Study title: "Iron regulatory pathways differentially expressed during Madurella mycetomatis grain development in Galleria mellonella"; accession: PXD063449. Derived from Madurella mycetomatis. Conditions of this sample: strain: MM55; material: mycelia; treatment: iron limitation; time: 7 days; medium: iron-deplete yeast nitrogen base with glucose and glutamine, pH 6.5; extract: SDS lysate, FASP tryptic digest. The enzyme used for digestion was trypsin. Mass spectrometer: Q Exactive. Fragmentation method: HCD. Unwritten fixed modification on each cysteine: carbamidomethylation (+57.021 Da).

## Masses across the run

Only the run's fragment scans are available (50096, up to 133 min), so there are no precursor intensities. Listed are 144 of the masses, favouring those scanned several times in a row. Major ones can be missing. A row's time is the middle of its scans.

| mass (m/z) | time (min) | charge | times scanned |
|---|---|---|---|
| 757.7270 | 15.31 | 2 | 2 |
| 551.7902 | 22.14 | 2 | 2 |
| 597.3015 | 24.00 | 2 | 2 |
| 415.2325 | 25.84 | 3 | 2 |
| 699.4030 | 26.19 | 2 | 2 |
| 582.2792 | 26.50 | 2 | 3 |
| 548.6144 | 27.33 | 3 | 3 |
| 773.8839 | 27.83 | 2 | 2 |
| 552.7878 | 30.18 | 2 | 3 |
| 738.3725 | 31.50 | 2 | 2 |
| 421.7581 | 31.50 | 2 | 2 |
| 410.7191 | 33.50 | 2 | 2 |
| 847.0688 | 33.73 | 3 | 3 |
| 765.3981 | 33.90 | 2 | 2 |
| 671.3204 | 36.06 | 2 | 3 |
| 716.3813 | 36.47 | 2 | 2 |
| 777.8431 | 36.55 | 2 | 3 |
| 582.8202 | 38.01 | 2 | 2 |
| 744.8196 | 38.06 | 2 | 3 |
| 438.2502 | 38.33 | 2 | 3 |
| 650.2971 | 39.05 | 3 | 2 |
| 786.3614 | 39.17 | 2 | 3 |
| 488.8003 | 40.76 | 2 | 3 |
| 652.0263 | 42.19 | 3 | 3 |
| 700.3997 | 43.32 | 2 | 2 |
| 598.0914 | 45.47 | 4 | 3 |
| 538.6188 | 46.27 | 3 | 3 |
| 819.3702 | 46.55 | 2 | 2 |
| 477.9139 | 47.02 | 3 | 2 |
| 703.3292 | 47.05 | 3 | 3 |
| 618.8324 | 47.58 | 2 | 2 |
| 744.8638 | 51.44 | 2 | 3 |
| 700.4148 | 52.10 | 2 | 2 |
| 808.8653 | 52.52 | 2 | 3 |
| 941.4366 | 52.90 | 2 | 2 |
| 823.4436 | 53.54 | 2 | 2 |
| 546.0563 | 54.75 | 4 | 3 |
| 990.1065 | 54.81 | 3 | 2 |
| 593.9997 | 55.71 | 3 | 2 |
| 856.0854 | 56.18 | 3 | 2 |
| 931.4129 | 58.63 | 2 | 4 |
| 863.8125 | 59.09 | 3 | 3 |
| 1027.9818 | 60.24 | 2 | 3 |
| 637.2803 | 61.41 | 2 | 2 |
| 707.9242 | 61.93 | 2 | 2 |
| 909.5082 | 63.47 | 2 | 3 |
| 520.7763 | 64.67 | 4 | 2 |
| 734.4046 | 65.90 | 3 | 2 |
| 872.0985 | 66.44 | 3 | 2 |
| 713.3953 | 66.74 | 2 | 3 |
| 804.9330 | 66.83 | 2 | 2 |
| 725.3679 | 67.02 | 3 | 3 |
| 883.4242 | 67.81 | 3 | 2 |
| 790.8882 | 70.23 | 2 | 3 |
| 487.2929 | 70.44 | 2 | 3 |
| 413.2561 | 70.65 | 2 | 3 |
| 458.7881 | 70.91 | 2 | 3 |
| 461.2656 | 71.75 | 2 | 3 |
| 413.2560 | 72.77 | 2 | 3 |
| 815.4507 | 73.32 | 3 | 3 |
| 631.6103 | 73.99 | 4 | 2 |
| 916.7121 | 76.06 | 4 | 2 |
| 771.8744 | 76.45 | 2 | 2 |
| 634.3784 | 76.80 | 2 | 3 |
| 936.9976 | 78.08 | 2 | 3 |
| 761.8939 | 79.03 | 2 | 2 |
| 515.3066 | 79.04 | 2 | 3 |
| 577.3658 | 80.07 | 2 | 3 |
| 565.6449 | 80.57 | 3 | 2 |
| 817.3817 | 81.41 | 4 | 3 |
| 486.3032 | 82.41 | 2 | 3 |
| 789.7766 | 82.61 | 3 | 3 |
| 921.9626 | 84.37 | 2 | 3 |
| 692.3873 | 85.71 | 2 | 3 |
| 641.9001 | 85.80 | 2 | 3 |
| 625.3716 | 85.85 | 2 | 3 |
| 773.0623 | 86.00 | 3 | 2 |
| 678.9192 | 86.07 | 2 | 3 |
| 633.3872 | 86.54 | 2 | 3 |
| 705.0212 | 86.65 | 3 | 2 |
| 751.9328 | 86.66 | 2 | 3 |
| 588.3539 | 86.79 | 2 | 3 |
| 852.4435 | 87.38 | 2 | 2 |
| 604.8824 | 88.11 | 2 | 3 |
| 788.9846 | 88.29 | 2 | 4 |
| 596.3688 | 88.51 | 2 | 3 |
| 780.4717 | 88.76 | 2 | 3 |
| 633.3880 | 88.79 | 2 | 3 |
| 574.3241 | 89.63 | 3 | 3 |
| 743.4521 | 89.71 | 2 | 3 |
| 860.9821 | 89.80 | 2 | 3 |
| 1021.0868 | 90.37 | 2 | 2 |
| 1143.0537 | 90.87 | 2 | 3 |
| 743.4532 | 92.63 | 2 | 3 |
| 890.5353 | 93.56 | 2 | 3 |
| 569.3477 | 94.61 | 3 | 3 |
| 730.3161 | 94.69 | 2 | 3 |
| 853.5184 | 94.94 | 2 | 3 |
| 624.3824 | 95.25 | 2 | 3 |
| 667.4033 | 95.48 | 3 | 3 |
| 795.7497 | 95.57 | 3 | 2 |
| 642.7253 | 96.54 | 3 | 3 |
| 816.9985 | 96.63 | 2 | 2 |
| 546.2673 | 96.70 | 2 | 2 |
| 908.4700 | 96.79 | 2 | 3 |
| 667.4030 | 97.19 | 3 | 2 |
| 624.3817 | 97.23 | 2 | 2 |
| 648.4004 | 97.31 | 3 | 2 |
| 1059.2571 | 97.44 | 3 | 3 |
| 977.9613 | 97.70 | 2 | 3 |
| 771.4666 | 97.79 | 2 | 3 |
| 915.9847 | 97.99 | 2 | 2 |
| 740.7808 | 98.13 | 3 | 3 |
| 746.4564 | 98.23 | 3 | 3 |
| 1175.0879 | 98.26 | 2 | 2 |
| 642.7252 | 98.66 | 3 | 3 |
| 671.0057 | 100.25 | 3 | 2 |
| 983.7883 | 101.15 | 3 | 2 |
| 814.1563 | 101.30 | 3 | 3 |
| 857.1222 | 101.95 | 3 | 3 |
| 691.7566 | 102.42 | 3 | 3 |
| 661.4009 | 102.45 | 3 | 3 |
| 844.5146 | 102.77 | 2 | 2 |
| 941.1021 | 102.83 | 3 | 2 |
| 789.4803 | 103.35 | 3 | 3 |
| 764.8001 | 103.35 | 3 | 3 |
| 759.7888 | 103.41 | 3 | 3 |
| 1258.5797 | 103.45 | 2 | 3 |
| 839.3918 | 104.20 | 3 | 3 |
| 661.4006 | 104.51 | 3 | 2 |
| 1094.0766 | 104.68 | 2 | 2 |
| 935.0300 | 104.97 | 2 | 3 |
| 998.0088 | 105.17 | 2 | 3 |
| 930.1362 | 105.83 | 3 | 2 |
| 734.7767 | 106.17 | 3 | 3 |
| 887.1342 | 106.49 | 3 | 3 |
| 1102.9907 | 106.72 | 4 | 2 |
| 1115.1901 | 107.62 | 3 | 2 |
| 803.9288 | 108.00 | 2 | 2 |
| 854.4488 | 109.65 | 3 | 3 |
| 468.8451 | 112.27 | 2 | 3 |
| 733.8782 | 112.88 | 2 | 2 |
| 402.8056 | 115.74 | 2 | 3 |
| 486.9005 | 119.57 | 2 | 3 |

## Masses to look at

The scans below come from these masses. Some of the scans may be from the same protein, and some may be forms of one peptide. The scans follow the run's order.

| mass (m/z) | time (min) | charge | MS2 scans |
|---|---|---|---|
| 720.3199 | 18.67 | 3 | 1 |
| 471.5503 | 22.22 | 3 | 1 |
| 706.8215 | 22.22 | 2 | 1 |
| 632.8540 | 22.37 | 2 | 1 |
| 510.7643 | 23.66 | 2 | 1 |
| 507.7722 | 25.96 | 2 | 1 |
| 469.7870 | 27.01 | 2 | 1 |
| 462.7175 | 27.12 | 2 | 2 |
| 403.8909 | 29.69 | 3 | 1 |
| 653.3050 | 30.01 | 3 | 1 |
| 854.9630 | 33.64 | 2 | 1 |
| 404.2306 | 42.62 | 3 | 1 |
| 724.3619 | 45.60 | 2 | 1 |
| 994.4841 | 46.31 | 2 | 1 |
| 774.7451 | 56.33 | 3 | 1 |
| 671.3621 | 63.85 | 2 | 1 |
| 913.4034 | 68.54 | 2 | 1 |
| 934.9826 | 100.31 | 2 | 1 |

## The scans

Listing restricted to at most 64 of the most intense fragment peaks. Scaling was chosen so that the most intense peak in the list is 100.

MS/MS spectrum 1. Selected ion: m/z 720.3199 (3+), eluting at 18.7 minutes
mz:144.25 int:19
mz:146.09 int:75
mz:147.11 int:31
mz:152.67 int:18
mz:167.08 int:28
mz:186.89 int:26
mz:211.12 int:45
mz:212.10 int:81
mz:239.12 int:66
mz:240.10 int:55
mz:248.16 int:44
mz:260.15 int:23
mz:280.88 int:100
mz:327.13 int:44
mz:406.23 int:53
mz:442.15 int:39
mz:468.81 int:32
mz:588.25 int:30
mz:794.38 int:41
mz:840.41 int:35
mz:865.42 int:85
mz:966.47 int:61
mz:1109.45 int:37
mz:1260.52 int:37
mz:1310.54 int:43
Fragment assignments: 865.42 [y9]; 212.10 [PN internal]; 239.12 [b2-H2O]; 966.47 [y10]; 240.10 [b2-NH3]; 406.23 [y4]; 327.13 [PND internal]; 248.16 [y2]; 794.38 [y8]; 442.15 [PNDD internal]; 147.11 [y1]
Peptide: QQPNDDASAEHTATASESATK, 90%
Protein: RRM domain-containing protein (MMYC01_202058, A0A175WBF1)

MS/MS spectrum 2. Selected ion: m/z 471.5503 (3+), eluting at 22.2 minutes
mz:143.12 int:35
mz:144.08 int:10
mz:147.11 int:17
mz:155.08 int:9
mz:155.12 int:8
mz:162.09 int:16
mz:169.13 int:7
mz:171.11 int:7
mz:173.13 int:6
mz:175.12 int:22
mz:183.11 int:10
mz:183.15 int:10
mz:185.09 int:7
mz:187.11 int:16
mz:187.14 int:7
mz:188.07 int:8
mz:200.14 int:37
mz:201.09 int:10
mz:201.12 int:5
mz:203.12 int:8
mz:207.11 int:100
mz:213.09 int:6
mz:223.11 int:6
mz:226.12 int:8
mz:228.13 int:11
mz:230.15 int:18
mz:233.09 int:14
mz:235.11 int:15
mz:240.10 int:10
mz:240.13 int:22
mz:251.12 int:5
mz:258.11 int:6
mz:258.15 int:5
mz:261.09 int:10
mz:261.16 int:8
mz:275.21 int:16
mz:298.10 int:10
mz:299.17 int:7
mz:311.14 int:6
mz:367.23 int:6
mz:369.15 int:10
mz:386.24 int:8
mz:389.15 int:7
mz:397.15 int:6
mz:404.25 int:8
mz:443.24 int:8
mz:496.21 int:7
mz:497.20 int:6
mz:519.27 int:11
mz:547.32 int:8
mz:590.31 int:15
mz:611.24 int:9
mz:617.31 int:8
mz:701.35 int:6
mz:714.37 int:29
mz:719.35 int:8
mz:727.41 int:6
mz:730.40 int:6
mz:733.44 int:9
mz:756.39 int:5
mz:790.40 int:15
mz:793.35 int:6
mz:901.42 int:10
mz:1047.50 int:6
Fragment assignments: 207.11 [a2]; 147.11 [y1]; 275.21 [y2]; 790.40 [y7]; 235.11 [b2]; 590.31 [y5]; 519.27 [y4]; 901.42 [y8-NH3]; 404.25 [y3]; 719.35 [y6]; 386.24 [y3-H2O]; 389.15 [MEQ internal]; 701.35 [y6-H2O]; 1047.50 [y9]
Peptide: SFMEQAEADEKK, 99%
Protein: ATP synthase subunit K, mitochondrial (MMYC01_204931, A0A175W0K3)

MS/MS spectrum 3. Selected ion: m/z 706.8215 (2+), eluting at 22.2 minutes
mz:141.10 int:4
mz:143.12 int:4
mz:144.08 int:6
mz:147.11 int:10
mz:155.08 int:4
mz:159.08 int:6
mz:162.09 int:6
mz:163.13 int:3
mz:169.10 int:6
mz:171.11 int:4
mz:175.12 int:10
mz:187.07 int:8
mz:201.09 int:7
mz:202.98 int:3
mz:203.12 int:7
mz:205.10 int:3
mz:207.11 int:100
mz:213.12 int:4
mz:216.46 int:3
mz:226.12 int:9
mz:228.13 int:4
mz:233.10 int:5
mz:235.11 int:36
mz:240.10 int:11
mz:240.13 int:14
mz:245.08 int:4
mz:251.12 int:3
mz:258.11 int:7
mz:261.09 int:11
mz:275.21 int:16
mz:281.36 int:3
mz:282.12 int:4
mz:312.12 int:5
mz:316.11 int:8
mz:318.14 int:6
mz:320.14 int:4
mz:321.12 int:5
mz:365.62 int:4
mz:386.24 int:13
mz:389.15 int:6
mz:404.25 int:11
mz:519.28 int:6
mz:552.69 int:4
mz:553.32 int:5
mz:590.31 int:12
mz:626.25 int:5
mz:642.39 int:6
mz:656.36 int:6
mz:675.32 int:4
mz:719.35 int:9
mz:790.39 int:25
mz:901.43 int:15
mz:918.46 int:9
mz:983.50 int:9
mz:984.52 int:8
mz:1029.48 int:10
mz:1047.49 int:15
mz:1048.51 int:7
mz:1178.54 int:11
The same neutral mass as scan 2, in a different charge state and at about the same time. Recurring here: scan 2's y1, y2, y3, y4, y5, y6, y7 and y9.
Fragment assignments: 207.11 [a2]; 235.11 [b2]; 790.39 [y7]; 275.21 [y2]; 1047.49 [y9]; 901.43 [y8-NH3]; 386.24 [y3-H2O]; 590.31 [y5]; 240.10 [EQ-H2O internal]; 1178.54 [y10]; 404.25 [y3]; 261.09 [ME internal]; 1029.48 [y9-H2O]; 147.11 [y1]; 918.46 [y8]; 719.35 [y6]; 187.07 [AD internal]; 316.11 [EAD internal]; 201.09 [AE internal]; 258.11 [EQ internal]; 159.08 [AD-CO internal]; 519.28 [y4]; 389.15 [MEQ internal]; 233.10 [ME-CO internal]; 245.08 [DE internal]
Peptide: SFMEQAEADEKK, 99%
Protein: ATP synthase subunit K, mitochondrial (MMYC01_204931, A0A175W0K3)

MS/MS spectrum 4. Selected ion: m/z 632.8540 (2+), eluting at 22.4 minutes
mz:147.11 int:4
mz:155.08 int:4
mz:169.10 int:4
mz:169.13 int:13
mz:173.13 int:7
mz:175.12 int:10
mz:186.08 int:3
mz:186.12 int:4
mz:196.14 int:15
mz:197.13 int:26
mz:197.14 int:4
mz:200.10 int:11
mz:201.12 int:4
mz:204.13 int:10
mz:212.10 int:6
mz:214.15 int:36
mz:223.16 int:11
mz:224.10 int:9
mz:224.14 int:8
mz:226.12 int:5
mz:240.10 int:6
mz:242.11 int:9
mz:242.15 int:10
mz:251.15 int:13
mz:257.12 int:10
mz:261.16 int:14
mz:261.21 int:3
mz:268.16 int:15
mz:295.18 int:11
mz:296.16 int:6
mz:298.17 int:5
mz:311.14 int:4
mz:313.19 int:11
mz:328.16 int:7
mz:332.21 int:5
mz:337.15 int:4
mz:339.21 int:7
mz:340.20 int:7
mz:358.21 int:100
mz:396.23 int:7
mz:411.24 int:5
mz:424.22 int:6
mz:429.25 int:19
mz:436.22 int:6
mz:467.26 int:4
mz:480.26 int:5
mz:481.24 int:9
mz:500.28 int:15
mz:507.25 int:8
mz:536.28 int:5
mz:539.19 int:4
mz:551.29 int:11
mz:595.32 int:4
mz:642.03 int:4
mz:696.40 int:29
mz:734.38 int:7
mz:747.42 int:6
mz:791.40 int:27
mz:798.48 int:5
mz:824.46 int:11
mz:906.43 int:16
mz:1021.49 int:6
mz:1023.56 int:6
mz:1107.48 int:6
Fragment assignments: 358.21 [y4]; 214.15 [a2]; 696.40 [y8]; 197.13 [PV internal]; 429.25 [y5]; 268.16 [APV internal]; 500.28 [y6]; 261.16 [y3]; 169.13 [PV-CO internal]; 200.10 [AQ internal]; 824.46 [y10]; 551.29 [b6-H2O]; 295.18 [b3-H2O]; 313.19 [b3]; 204.13 [y2]; 257.12 [AQG internal]; 242.15 [b2]; 481.24 [b5-NH3]; 224.14 [b2-H2O]; 328.16 [AQGA internal]; 340.20 [y8-NH3^2+]; 296.16 [b3-NH3]; 424.22 [b4-NH3]; 212.10 [PGG internal]; 1023.56 [y12]; 747.42 [b8-H2O]; 480.26 [b5-H2O]; 226.12 [GAP internal]; 147.11 [y1]; 186.12 [y2-H2O]; 169.10 [AP internal]; 155.08 [PG internal]
Peptide: QIAQGAPVAAPGGK, 99%
Protein: ADP-ribosylation factor-binding protein GGA2 (MMYC01_201335, A0A175WFU2)

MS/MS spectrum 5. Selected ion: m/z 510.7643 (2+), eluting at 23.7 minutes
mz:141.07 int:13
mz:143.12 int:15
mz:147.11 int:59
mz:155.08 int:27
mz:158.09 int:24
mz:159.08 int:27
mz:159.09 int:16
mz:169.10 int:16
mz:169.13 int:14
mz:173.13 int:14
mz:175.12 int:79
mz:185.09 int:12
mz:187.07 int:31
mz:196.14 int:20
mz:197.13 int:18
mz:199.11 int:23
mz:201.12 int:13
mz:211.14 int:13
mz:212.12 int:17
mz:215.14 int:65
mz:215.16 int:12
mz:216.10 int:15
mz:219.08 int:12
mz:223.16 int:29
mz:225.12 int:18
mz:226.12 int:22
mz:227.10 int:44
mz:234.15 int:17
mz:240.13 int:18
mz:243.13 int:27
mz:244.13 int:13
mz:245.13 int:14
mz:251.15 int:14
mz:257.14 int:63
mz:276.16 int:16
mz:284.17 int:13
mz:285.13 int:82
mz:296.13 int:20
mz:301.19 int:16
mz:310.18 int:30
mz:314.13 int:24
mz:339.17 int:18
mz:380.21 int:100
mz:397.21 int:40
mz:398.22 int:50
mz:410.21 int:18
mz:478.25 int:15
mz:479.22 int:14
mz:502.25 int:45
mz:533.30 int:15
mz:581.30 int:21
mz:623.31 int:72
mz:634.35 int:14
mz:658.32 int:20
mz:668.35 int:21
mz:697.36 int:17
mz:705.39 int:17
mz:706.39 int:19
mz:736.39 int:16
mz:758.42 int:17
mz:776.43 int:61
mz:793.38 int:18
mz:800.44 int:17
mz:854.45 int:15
Fragment assignments: 380.21 [b3-H2O]; 285.13 [b2]; 623.31 [y5]; 257.14 [a2]; 147.11 [y1]; 398.22 [b3]; 502.25 [parent-NH3^2+]; 397.21 [y3]; 310.18 [y2]; 314.13 [PES internal]; 296.13 [PES-H2O internal]; 736.39 [y6]
Peptide: HFLPESYK, 35%
Protein: Protein RTA1 (MMYC01_202632, A0A175WEV0), if the peptide is right

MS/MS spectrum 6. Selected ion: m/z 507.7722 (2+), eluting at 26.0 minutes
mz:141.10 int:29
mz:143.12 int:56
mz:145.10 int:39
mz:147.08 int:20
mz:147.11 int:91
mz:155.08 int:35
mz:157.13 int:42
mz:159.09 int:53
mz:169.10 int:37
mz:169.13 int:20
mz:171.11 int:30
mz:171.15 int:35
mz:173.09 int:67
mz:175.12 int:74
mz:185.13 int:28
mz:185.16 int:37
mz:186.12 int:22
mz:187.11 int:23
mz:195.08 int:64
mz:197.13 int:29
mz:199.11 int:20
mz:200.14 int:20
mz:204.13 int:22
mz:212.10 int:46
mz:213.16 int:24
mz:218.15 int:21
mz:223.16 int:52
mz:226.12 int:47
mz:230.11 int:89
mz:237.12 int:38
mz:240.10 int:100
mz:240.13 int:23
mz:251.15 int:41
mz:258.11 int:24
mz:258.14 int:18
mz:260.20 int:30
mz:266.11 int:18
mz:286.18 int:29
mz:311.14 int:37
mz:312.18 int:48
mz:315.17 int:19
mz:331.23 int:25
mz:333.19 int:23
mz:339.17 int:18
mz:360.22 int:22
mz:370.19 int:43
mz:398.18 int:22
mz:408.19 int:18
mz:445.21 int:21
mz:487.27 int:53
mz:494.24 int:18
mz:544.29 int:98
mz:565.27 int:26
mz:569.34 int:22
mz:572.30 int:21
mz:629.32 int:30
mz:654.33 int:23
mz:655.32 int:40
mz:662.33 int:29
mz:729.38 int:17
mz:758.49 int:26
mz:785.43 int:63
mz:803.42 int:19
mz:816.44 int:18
Fragment assignments: 544.29 [y5]; 147.11 [y1]; 230.11 [b2]; 785.43 [y7]; 487.27 [y4]; 159.09 [Imm-W]; 212.10 [b2-H2O]; 655.32 [y6-NH3]; 333.19 [y2]; 398.18 [GPGW internal]
Peptide: TQLQGPGWK, 99%
Protein: Protein RTA1 (MMYC01_202632, A0A175WEV0)

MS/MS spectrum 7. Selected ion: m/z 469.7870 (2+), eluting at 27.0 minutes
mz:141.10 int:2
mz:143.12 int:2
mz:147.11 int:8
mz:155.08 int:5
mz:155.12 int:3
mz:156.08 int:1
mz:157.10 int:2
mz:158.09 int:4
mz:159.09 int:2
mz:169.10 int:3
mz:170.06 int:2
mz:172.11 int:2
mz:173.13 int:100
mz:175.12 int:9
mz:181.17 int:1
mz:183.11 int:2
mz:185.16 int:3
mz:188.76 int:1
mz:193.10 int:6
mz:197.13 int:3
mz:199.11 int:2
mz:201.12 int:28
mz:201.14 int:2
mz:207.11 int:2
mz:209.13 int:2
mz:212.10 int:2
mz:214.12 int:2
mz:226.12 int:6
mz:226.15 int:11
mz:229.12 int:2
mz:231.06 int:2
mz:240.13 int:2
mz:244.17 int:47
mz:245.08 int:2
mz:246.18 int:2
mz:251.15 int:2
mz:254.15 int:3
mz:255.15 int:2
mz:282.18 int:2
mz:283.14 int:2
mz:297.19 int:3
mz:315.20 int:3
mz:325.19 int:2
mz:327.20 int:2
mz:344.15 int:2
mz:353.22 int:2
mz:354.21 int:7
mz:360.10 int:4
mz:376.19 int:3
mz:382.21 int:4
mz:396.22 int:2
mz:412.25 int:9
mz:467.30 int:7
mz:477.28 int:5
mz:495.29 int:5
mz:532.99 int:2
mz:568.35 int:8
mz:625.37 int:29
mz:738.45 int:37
Fragment assignments: 173.13 [a2]; 244.17 [y2]; 738.45 [y8]; 625.37 [y7]; 201.12 [b2]; 226.15 [y2-H2O]; 412.25 [y4]; 147.11 [y1]; 568.35 [y6]; 226.12 [GPA internal]; 155.08 [GP internal]; 297.19 [y3-H2O]; 315.20 [y3]; 254.15 [VGP internal]; 169.10 [PA internal]; 327.20 [LGVG internal]; 183.11 [b2-H2O]; 325.19 [VGPA internal]; 353.22 [b4-H2O]; 157.10 [GV internal]; 214.12 [GVG internal]; 141.10 [PA-CO internal]
Peptide: TVLGVGPAPK, 99%
Protein: peptidyl-tRNA hydrolase (MMYC01_202115, A0A175WAE9)

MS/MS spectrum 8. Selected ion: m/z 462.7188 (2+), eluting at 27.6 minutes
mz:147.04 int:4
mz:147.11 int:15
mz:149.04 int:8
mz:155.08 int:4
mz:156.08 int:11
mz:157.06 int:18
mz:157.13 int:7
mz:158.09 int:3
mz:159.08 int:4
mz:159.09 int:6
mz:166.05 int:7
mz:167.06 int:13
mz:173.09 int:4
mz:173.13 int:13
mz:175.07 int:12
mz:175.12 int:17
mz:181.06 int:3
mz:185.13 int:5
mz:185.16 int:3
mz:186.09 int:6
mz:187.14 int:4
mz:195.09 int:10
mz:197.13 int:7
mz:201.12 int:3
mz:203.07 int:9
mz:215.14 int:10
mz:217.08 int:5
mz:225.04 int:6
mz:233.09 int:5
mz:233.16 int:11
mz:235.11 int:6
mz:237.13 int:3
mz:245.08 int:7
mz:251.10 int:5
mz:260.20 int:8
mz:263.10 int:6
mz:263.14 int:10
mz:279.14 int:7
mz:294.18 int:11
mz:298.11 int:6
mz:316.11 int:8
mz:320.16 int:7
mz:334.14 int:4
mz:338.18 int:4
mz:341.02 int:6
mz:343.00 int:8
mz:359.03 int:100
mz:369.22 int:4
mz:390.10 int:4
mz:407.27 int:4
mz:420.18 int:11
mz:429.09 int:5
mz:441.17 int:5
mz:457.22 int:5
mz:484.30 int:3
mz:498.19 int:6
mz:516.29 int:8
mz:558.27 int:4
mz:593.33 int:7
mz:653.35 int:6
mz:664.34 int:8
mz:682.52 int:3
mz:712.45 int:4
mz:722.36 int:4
Fragment assignments: 147.11 [y1]; 175.07 [a2]; 203.07 [b2]; 260.20 [y2]; 593.33 [y5]; 722.36 [y6]; 407.27 [y3]
Peptide: SDEADFIK, 65%
Protein: ATP synthase subunit K, mitochondrial (MMYC01_204931, A0A175W0K3), if the peptide is right

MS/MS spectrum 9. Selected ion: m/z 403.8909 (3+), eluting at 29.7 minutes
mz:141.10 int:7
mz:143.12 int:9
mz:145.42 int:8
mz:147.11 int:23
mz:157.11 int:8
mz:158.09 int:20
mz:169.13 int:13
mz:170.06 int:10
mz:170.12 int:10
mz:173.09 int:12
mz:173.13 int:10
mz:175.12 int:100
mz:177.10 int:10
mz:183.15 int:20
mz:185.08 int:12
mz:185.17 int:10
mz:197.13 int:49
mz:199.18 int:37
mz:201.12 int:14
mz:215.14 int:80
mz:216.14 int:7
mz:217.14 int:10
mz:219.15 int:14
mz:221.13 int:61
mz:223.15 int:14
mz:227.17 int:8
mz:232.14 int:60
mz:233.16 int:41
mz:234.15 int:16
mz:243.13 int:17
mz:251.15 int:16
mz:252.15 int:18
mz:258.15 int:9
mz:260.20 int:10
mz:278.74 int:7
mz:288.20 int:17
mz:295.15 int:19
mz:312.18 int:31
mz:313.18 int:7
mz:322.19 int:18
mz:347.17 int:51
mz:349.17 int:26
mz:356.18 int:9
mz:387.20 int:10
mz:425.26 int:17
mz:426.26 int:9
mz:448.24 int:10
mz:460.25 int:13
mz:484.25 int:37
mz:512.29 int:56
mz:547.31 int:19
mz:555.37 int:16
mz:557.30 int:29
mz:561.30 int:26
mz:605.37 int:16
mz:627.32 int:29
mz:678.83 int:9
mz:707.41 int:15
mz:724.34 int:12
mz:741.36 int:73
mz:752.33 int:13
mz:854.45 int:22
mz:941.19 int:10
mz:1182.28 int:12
Fragment assignments: 175.12 [y1]; 741.36 [y6]; 512.29 [y4]; 199.18 [a2]; 312.18 [y2]; 627.32 [y5]; 854.45 [y7]; 158.09 [y1-NH3]; 295.15 [y2-NH3]; 425.26 [y3]; 724.34 [y6-NH3]; 157.11 [y1-H2O]; 227.17 [b2]
Peptide: LLEINDSIHR, 99%
Protein: ADP-ribosylation factor-binding protein GGA2 (MMYC01_201335, A0A175WFU2)

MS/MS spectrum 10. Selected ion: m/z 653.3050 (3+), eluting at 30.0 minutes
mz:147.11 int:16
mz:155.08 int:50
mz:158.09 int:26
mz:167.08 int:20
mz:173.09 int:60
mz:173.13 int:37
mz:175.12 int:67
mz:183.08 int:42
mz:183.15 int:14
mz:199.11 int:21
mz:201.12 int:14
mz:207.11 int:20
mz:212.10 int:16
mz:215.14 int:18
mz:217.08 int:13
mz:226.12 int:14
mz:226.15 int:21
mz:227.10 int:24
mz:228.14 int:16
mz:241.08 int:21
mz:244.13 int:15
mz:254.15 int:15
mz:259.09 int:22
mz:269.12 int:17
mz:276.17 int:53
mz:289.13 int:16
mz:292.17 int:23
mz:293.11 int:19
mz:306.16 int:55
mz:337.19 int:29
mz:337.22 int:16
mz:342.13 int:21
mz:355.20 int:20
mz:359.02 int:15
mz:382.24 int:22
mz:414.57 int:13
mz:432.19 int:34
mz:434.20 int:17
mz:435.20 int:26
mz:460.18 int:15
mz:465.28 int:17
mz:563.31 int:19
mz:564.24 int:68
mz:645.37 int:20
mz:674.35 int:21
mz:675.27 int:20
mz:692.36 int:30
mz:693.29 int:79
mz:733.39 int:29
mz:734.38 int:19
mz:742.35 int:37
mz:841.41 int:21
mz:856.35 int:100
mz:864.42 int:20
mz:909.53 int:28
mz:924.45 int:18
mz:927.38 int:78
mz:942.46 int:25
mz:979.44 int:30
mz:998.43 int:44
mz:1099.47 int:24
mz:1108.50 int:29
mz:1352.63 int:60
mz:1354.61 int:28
Fragment assignments: 856.35 [y6]; 693.29 [y5]; 927.38 [y7]; 564.24 [y4]; 175.12 [y1]; 1352.63 [y12]; 173.09 [a2]; 306.16 [y2]; 155.08 [PG internal]; 998.43 [y8]; 183.08 [b2-H2O]; 173.13 [VT-CO internal]; 742.35 [b8-H2O]; 435.20 [y3]; 158.09 [y1-NH3]; 942.46 [b10-H2O]; 1099.47 [y9]; 292.17 [YK internal]; 259.09 [EE internal]; 382.24 [KPGV internal]; 841.41 [b9-H2O]; 241.08 [EE-H2O internal]; 226.15 [KP internal]; 675.27 [y5-H2O]; 355.20 [PGVT internal]; 293.11 [YE internal]; 289.13 [y2-NH3]; 460.18 [b5-H2O]; 254.15 [PGV internal]; 244.13 [TAA internal]; 226.12 [TAA-H2O internal]; 201.12 [VT internal]
Peptide: EAGGYKPGVTAAYEEEMR, 99%
Protein: Zeaxanthin epoxidase, chloroplastic (MMYC01_209576, A0A175VT00)

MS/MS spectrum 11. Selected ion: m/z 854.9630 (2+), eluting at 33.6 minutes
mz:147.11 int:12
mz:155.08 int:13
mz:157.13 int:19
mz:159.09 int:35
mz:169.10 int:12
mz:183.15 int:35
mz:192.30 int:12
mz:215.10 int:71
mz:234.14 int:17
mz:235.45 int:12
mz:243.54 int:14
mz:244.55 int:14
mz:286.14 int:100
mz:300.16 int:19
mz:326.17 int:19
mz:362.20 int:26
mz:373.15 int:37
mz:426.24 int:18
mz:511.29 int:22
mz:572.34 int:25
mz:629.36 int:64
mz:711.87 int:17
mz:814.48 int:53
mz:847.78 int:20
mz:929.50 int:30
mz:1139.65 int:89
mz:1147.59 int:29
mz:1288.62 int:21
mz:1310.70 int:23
Fragment assignments: no assignments
Peptide: unknown

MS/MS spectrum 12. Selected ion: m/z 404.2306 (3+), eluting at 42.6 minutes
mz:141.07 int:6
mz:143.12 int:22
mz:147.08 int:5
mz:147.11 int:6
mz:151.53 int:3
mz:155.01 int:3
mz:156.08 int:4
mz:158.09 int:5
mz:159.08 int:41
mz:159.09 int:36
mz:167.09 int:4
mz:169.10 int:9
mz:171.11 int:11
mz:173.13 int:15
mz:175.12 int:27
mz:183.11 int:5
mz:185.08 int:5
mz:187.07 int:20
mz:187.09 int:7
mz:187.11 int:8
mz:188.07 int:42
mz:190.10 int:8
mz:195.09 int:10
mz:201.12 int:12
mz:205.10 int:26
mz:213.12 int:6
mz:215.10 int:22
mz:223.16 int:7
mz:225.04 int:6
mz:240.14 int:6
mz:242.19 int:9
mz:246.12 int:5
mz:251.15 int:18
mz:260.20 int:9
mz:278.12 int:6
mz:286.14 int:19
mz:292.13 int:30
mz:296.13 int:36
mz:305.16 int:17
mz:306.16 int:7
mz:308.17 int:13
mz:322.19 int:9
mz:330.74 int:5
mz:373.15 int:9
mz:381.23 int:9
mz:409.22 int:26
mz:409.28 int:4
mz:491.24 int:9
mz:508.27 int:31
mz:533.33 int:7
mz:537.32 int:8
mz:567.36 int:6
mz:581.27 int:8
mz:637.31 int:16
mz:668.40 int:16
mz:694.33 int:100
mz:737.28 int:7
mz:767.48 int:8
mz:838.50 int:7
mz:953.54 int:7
Fragment assignments: 159.08 [b2]; 668.40 [y6]; 260.20 [y2]; 242.19 [y2-H2O]; 767.48 [y7]; 838.50 [y8]; 953.54 [y9]; 567.36 [y5]; 141.07 [b2-H2O]; 240.14 [b3-H2O]
Peptide: SAVDAVTGHLKL, 90%
Protein: peptidyl-tRNA hydrolase (MMYC01_202115, A0A175WAE9)

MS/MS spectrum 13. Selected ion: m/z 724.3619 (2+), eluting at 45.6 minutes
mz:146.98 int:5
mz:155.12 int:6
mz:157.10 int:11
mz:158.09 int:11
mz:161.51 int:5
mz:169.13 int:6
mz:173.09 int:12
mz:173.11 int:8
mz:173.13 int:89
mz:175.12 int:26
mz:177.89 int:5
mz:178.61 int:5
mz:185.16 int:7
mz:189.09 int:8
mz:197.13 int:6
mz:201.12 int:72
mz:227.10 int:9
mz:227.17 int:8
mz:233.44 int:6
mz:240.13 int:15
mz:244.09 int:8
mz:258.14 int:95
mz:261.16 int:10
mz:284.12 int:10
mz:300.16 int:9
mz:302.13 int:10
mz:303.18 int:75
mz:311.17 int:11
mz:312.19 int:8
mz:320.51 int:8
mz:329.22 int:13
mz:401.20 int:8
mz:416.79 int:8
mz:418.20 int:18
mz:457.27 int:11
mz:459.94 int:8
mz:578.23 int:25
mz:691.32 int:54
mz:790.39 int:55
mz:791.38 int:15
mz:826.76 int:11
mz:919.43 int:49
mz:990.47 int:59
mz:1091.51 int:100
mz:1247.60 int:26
Fragment assignments: 1091.51 [y10]; 258.14 [b3]; 173.13 [a2]; 303.18 [y3]; 201.12 [b2]; 990.47 [y9]; 790.39 [y7]; 691.32 [y6]; 919.43 [y8]; 175.12 [y1]; 1247.60 [y12]; 578.23 [y5]; 418.20 [y4]; 240.13 [b3-H2O]; 173.09 [TA internal]; 158.09 [y1-NH3]; 157.10 [GV internal]; 284.12 [TAE-H2O internal]; 302.13 [TAE internal]; 300.16 [AEV internal]; 401.20 [VTAE internal]; 244.09 [DAG internal]
Peptide: SLGVTAEVICDAGR, 99%
Protein: peptidyl-tRNA hydrolase (MMYC01_202115, A0A175WAE9)

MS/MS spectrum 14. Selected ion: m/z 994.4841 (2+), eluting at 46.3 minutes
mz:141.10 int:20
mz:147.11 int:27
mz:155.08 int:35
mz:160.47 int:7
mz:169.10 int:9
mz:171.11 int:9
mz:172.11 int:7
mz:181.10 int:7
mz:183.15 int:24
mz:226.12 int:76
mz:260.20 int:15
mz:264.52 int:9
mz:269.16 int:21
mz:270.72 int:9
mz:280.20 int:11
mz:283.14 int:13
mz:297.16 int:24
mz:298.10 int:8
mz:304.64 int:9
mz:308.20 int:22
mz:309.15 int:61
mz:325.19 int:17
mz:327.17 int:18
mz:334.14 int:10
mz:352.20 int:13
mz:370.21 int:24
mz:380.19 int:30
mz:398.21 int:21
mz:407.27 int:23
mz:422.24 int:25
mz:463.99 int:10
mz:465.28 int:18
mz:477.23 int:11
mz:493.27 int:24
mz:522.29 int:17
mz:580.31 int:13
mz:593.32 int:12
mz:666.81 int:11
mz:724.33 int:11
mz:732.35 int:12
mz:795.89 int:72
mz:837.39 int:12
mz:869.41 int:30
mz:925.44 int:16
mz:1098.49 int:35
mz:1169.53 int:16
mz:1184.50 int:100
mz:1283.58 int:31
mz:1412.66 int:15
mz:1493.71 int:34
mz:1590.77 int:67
Fragment assignments: 226.12 [b3]; 795.89 [y15^2+]; 1590.77 [y15]; 1098.49 [y10]; 155.08 [PG internal]; 1493.71 [y14]; 1283.58 [y12]; 380.19 [b5-H2O]; 147.11 [y1]; 297.16 [b4]; 493.27 [PPINA internal]; 370.21 [a5]; 407.27 [y3]; 308.20 [PPI internal]; 398.21 [b5]; 269.16 [a4]; 141.10 [a2]; 327.17 [PGAT internal]; 325.19 [PIN internal]; 522.29 [y4]; 1169.53 [y11]; 260.20 [y2]; 580.31 [PPINAS internal]; 837.39 [y7]; 593.32 [y5]; 334.14 [ADF internal]; 169.10 [b2]
Peptide: APGATPPINASSSDEADFIK, 99%
Protein: ATP synthase subunit K, mitochondrial (MMYC01_204931, A0A175W0K3)

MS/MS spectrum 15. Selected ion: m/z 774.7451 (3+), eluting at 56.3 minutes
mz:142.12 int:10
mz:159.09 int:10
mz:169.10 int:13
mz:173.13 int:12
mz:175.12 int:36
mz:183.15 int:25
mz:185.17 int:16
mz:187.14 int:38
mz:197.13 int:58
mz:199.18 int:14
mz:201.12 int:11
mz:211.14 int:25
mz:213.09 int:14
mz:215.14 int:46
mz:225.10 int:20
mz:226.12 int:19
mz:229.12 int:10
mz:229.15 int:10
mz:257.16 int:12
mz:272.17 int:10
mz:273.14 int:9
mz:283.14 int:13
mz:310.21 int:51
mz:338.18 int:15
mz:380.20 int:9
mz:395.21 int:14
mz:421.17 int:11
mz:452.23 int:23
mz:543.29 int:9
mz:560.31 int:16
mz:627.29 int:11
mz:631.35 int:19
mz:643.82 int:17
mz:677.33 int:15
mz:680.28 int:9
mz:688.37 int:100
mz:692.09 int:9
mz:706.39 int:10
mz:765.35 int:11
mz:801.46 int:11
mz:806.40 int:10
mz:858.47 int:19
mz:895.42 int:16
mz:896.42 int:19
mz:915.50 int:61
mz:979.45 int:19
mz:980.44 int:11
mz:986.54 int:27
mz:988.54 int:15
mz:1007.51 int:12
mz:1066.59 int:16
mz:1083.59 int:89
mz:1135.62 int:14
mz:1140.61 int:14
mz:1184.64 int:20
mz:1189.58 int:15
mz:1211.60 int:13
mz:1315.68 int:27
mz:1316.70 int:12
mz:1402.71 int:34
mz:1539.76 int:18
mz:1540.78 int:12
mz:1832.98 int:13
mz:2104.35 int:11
Fragment assignments: 688.37 [y7]; 1083.59 [y12]; 915.50 [y10]; 197.13 [b2-H2O]; 310.21 [b3-H2O]; 215.14 [b2]; 187.14 [a2]; 175.12 [y1]; 1402.71 [y15]; 1315.68 [y14]; 986.54 [y11]; 1184.64 [y13]; 225.10 [HS internal]; 226.12 [PAG internal]; 858.47 [y9]; 631.35 [y6]; 1539.76 [y16]; 560.31 [y5]; 395.21 [AVHS internal]; 169.10 [PA internal]; 283.14 [PAGG internal]; 257.16 [y2-NH3]; 801.46 [y8]; 543.29 [y5-NH3]
Peptide: ITLIGDAVHSMTPAGGIGANTAVR, 99%
Protein: Zeaxanthin epoxidase, chloroplastic (MMYC01_209576, A0A175VT00)

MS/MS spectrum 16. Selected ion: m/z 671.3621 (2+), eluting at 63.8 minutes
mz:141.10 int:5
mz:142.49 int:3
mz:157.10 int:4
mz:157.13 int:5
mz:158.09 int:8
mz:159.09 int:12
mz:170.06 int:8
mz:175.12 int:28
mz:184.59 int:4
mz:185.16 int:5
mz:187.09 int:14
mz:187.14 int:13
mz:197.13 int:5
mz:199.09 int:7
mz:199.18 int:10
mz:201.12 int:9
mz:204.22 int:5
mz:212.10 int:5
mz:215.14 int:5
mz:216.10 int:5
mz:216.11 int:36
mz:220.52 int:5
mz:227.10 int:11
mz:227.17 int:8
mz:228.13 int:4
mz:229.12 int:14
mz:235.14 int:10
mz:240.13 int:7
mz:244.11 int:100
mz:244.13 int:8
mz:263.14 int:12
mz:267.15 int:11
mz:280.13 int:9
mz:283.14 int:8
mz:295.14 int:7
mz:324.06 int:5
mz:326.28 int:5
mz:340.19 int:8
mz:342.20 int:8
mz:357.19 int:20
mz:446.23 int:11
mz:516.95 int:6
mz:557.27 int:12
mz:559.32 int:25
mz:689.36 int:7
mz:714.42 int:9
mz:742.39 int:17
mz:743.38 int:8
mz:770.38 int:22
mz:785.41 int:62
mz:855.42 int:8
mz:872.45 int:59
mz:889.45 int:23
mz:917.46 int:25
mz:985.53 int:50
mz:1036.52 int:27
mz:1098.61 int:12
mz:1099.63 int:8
Fragment assignments: 244.11 [b2]; 785.41 [y7]; 872.45 [y8]; 985.53 [y9]; 216.11 [a2]; 175.12 [y1]; 559.32 [y5]; 357.19 [b3]; 159.09 [Imm-W]; 1098.61 [y10]; 227.10 [PE internal]; 446.23 [y4]; 199.18 [LL-CO internal]; 201.12 [LS internal]; 158.09 [y1-NH3]; 340.19 [PEL internal]; 227.17 [LL internal]; 855.42 [y8-NH3]
Peptide: GWLLSPELAAER, 99%
Protein: peptidyl-tRNA hydrolase (MMYC01_202115, A0A175WAE9)

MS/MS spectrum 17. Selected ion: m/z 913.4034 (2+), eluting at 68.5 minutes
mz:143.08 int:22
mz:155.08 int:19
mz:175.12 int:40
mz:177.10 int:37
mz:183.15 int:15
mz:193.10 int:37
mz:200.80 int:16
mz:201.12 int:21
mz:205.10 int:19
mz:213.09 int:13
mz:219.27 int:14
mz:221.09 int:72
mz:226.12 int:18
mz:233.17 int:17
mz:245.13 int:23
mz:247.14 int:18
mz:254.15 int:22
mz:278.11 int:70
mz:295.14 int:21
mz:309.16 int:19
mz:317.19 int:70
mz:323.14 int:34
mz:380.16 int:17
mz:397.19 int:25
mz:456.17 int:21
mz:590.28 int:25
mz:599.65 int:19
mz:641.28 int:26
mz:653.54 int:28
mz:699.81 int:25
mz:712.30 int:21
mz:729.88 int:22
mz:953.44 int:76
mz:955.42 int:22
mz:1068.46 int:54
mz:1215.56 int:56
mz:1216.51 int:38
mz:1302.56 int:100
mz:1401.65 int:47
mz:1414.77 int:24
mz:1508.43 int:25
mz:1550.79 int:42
Fragment assignments: 1302.56 [y12]; 953.44 [y9]; 221.09 [b2]; 278.11 [b3]; 317.19 [y3]; 1068.46 [y10]; 1401.65 [y13]; 175.12 [y1]; 193.10 [a2]; 177.10 [GF-CO internal]; 590.28 [y6]; 143.08 [AA internal]; 205.10 [GF internal]; 247.14 [FV internal]
Peptide: GYGFVSFDSFEASDAAR, 99%
Protein: Spliceosome-associated protein 49 (MMYC01_205356, A0A175W286)

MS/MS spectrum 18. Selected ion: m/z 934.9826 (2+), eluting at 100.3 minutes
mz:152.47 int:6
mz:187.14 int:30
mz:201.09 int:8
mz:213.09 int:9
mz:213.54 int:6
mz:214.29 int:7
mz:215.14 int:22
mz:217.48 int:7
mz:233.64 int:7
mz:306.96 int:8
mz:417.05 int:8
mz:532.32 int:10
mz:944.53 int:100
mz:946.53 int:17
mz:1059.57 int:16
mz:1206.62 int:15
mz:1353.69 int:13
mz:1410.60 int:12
Fragment assignments: 944.53 [y8]; 187.14 [a2]; 215.14 [b2]; 1059.57 [y9]; 1206.62 [y10]; 1353.69 [y11]; 213.09 [DP internal]; 201.09 [AE internal]
Peptide: TLAETFFDPFNALLNR, 90%
Protein: Protein RTA1 (MMYC01_202632, A0A175WEV0)

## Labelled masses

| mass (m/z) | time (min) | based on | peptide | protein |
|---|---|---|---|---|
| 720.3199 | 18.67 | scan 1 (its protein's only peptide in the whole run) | QQPNDDASAEHTATASESATK | RRM domain-containing protein (A0A175WBF1) (rests on one peptide) |
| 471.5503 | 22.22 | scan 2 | SFMEQAEADEKK | ATP synthase subunit K, mitochondrial (A0A175W0K3) |
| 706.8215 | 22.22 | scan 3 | SFMEQAEADEKK | ATP synthase subunit K, mitochondrial (A0A175W0K3) |
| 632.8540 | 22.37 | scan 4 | QIAQGAPVAAPGGK | ADP-ribosylation factor-binding protein GGA2 (A0A175WFU2) |
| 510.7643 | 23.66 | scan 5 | HFLPESYK (only a guess) | Protein RTA1 (A0A175WEV0), if the peptide is right |
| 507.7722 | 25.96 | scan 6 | TQLQGPGWK | Protein RTA1 (A0A175WEV0) |
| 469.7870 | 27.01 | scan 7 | TVLGVGPAPK | peptidyl-tRNA hydrolase (A0A175WAE9) |
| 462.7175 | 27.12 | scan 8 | SDEADFIK (uncertain) | ATP synthase subunit K, mitochondrial (A0A175W0K3), if the peptide is right |
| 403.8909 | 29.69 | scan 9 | LLEINDSIHR | ADP-ribosylation factor-binding protein GGA2 (A0A175WFU2) |
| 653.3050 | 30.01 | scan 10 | EAGGYKPGVTAAYEEEMR | Zeaxanthin epoxidase, chloroplastic (A0A175VT00) |
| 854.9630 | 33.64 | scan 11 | unknown | - |
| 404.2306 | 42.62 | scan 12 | SAVDAVTGHLKL | peptidyl-tRNA hydrolase (A0A175WAE9) |
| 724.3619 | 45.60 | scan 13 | SLGVTAEVICDAGR | peptidyl-tRNA hydrolase (A0A175WAE9) |
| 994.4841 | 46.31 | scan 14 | APGATPPINASSSDEADFIK | ATP synthase subunit K, mitochondrial (A0A175W0K3) |
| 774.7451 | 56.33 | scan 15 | ITLIGDAVHSMTPAGGIGANTAVR | Zeaxanthin epoxidase, chloroplastic (A0A175VT00) |
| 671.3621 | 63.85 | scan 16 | GWLLSPELAAER | peptidyl-tRNA hydrolase (A0A175WAE9) |
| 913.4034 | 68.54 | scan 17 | GYGFVSFDSFEASDAAR | Spliceosome-associated protein 49 (A0A175W286) |
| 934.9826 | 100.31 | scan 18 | TLAETFFDPFNALLNR | Protein RTA1 (A0A175WEV0) |

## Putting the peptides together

- Scans 2, 3 and 14: 2 peptides of ATP synthase subunit K, mitochondrial (MMYC01_204931, A0A175W0K3). These scans cover residues 39-70 of its 76 residues. Scan 8 may belong here too.
- Scans 4 and 9: 2 peptides of ADP-ribosylation factor-binding protein GGA2 (MMYC01_201335, A0A175WFU2). These scans cover residues 303-312 and 330-343 of its 650 residues.
- Scans 6 and 18: 2 peptides of Protein RTA1 (MMYC01_202632, A0A175WEV0). These scans cover residues 300-308 and 312-327 of its 354 residues. Scan 5 may belong here too.
- Scans 7, 12, 13 and 16: 4 peptides of peptidyl-tRNA hydrolase (MMYC01_202115, A0A175WAE9). These scans cover residues 30-41, 189-202 and 211-232 of its 233 residues.
- Scans 10 and 15: 2 peptides of Zeaxanthin epoxidase, chloroplastic (MMYC01_209576, A0A175VT00). These scans cover residues 310-333 and 344-361 of its 391 residues.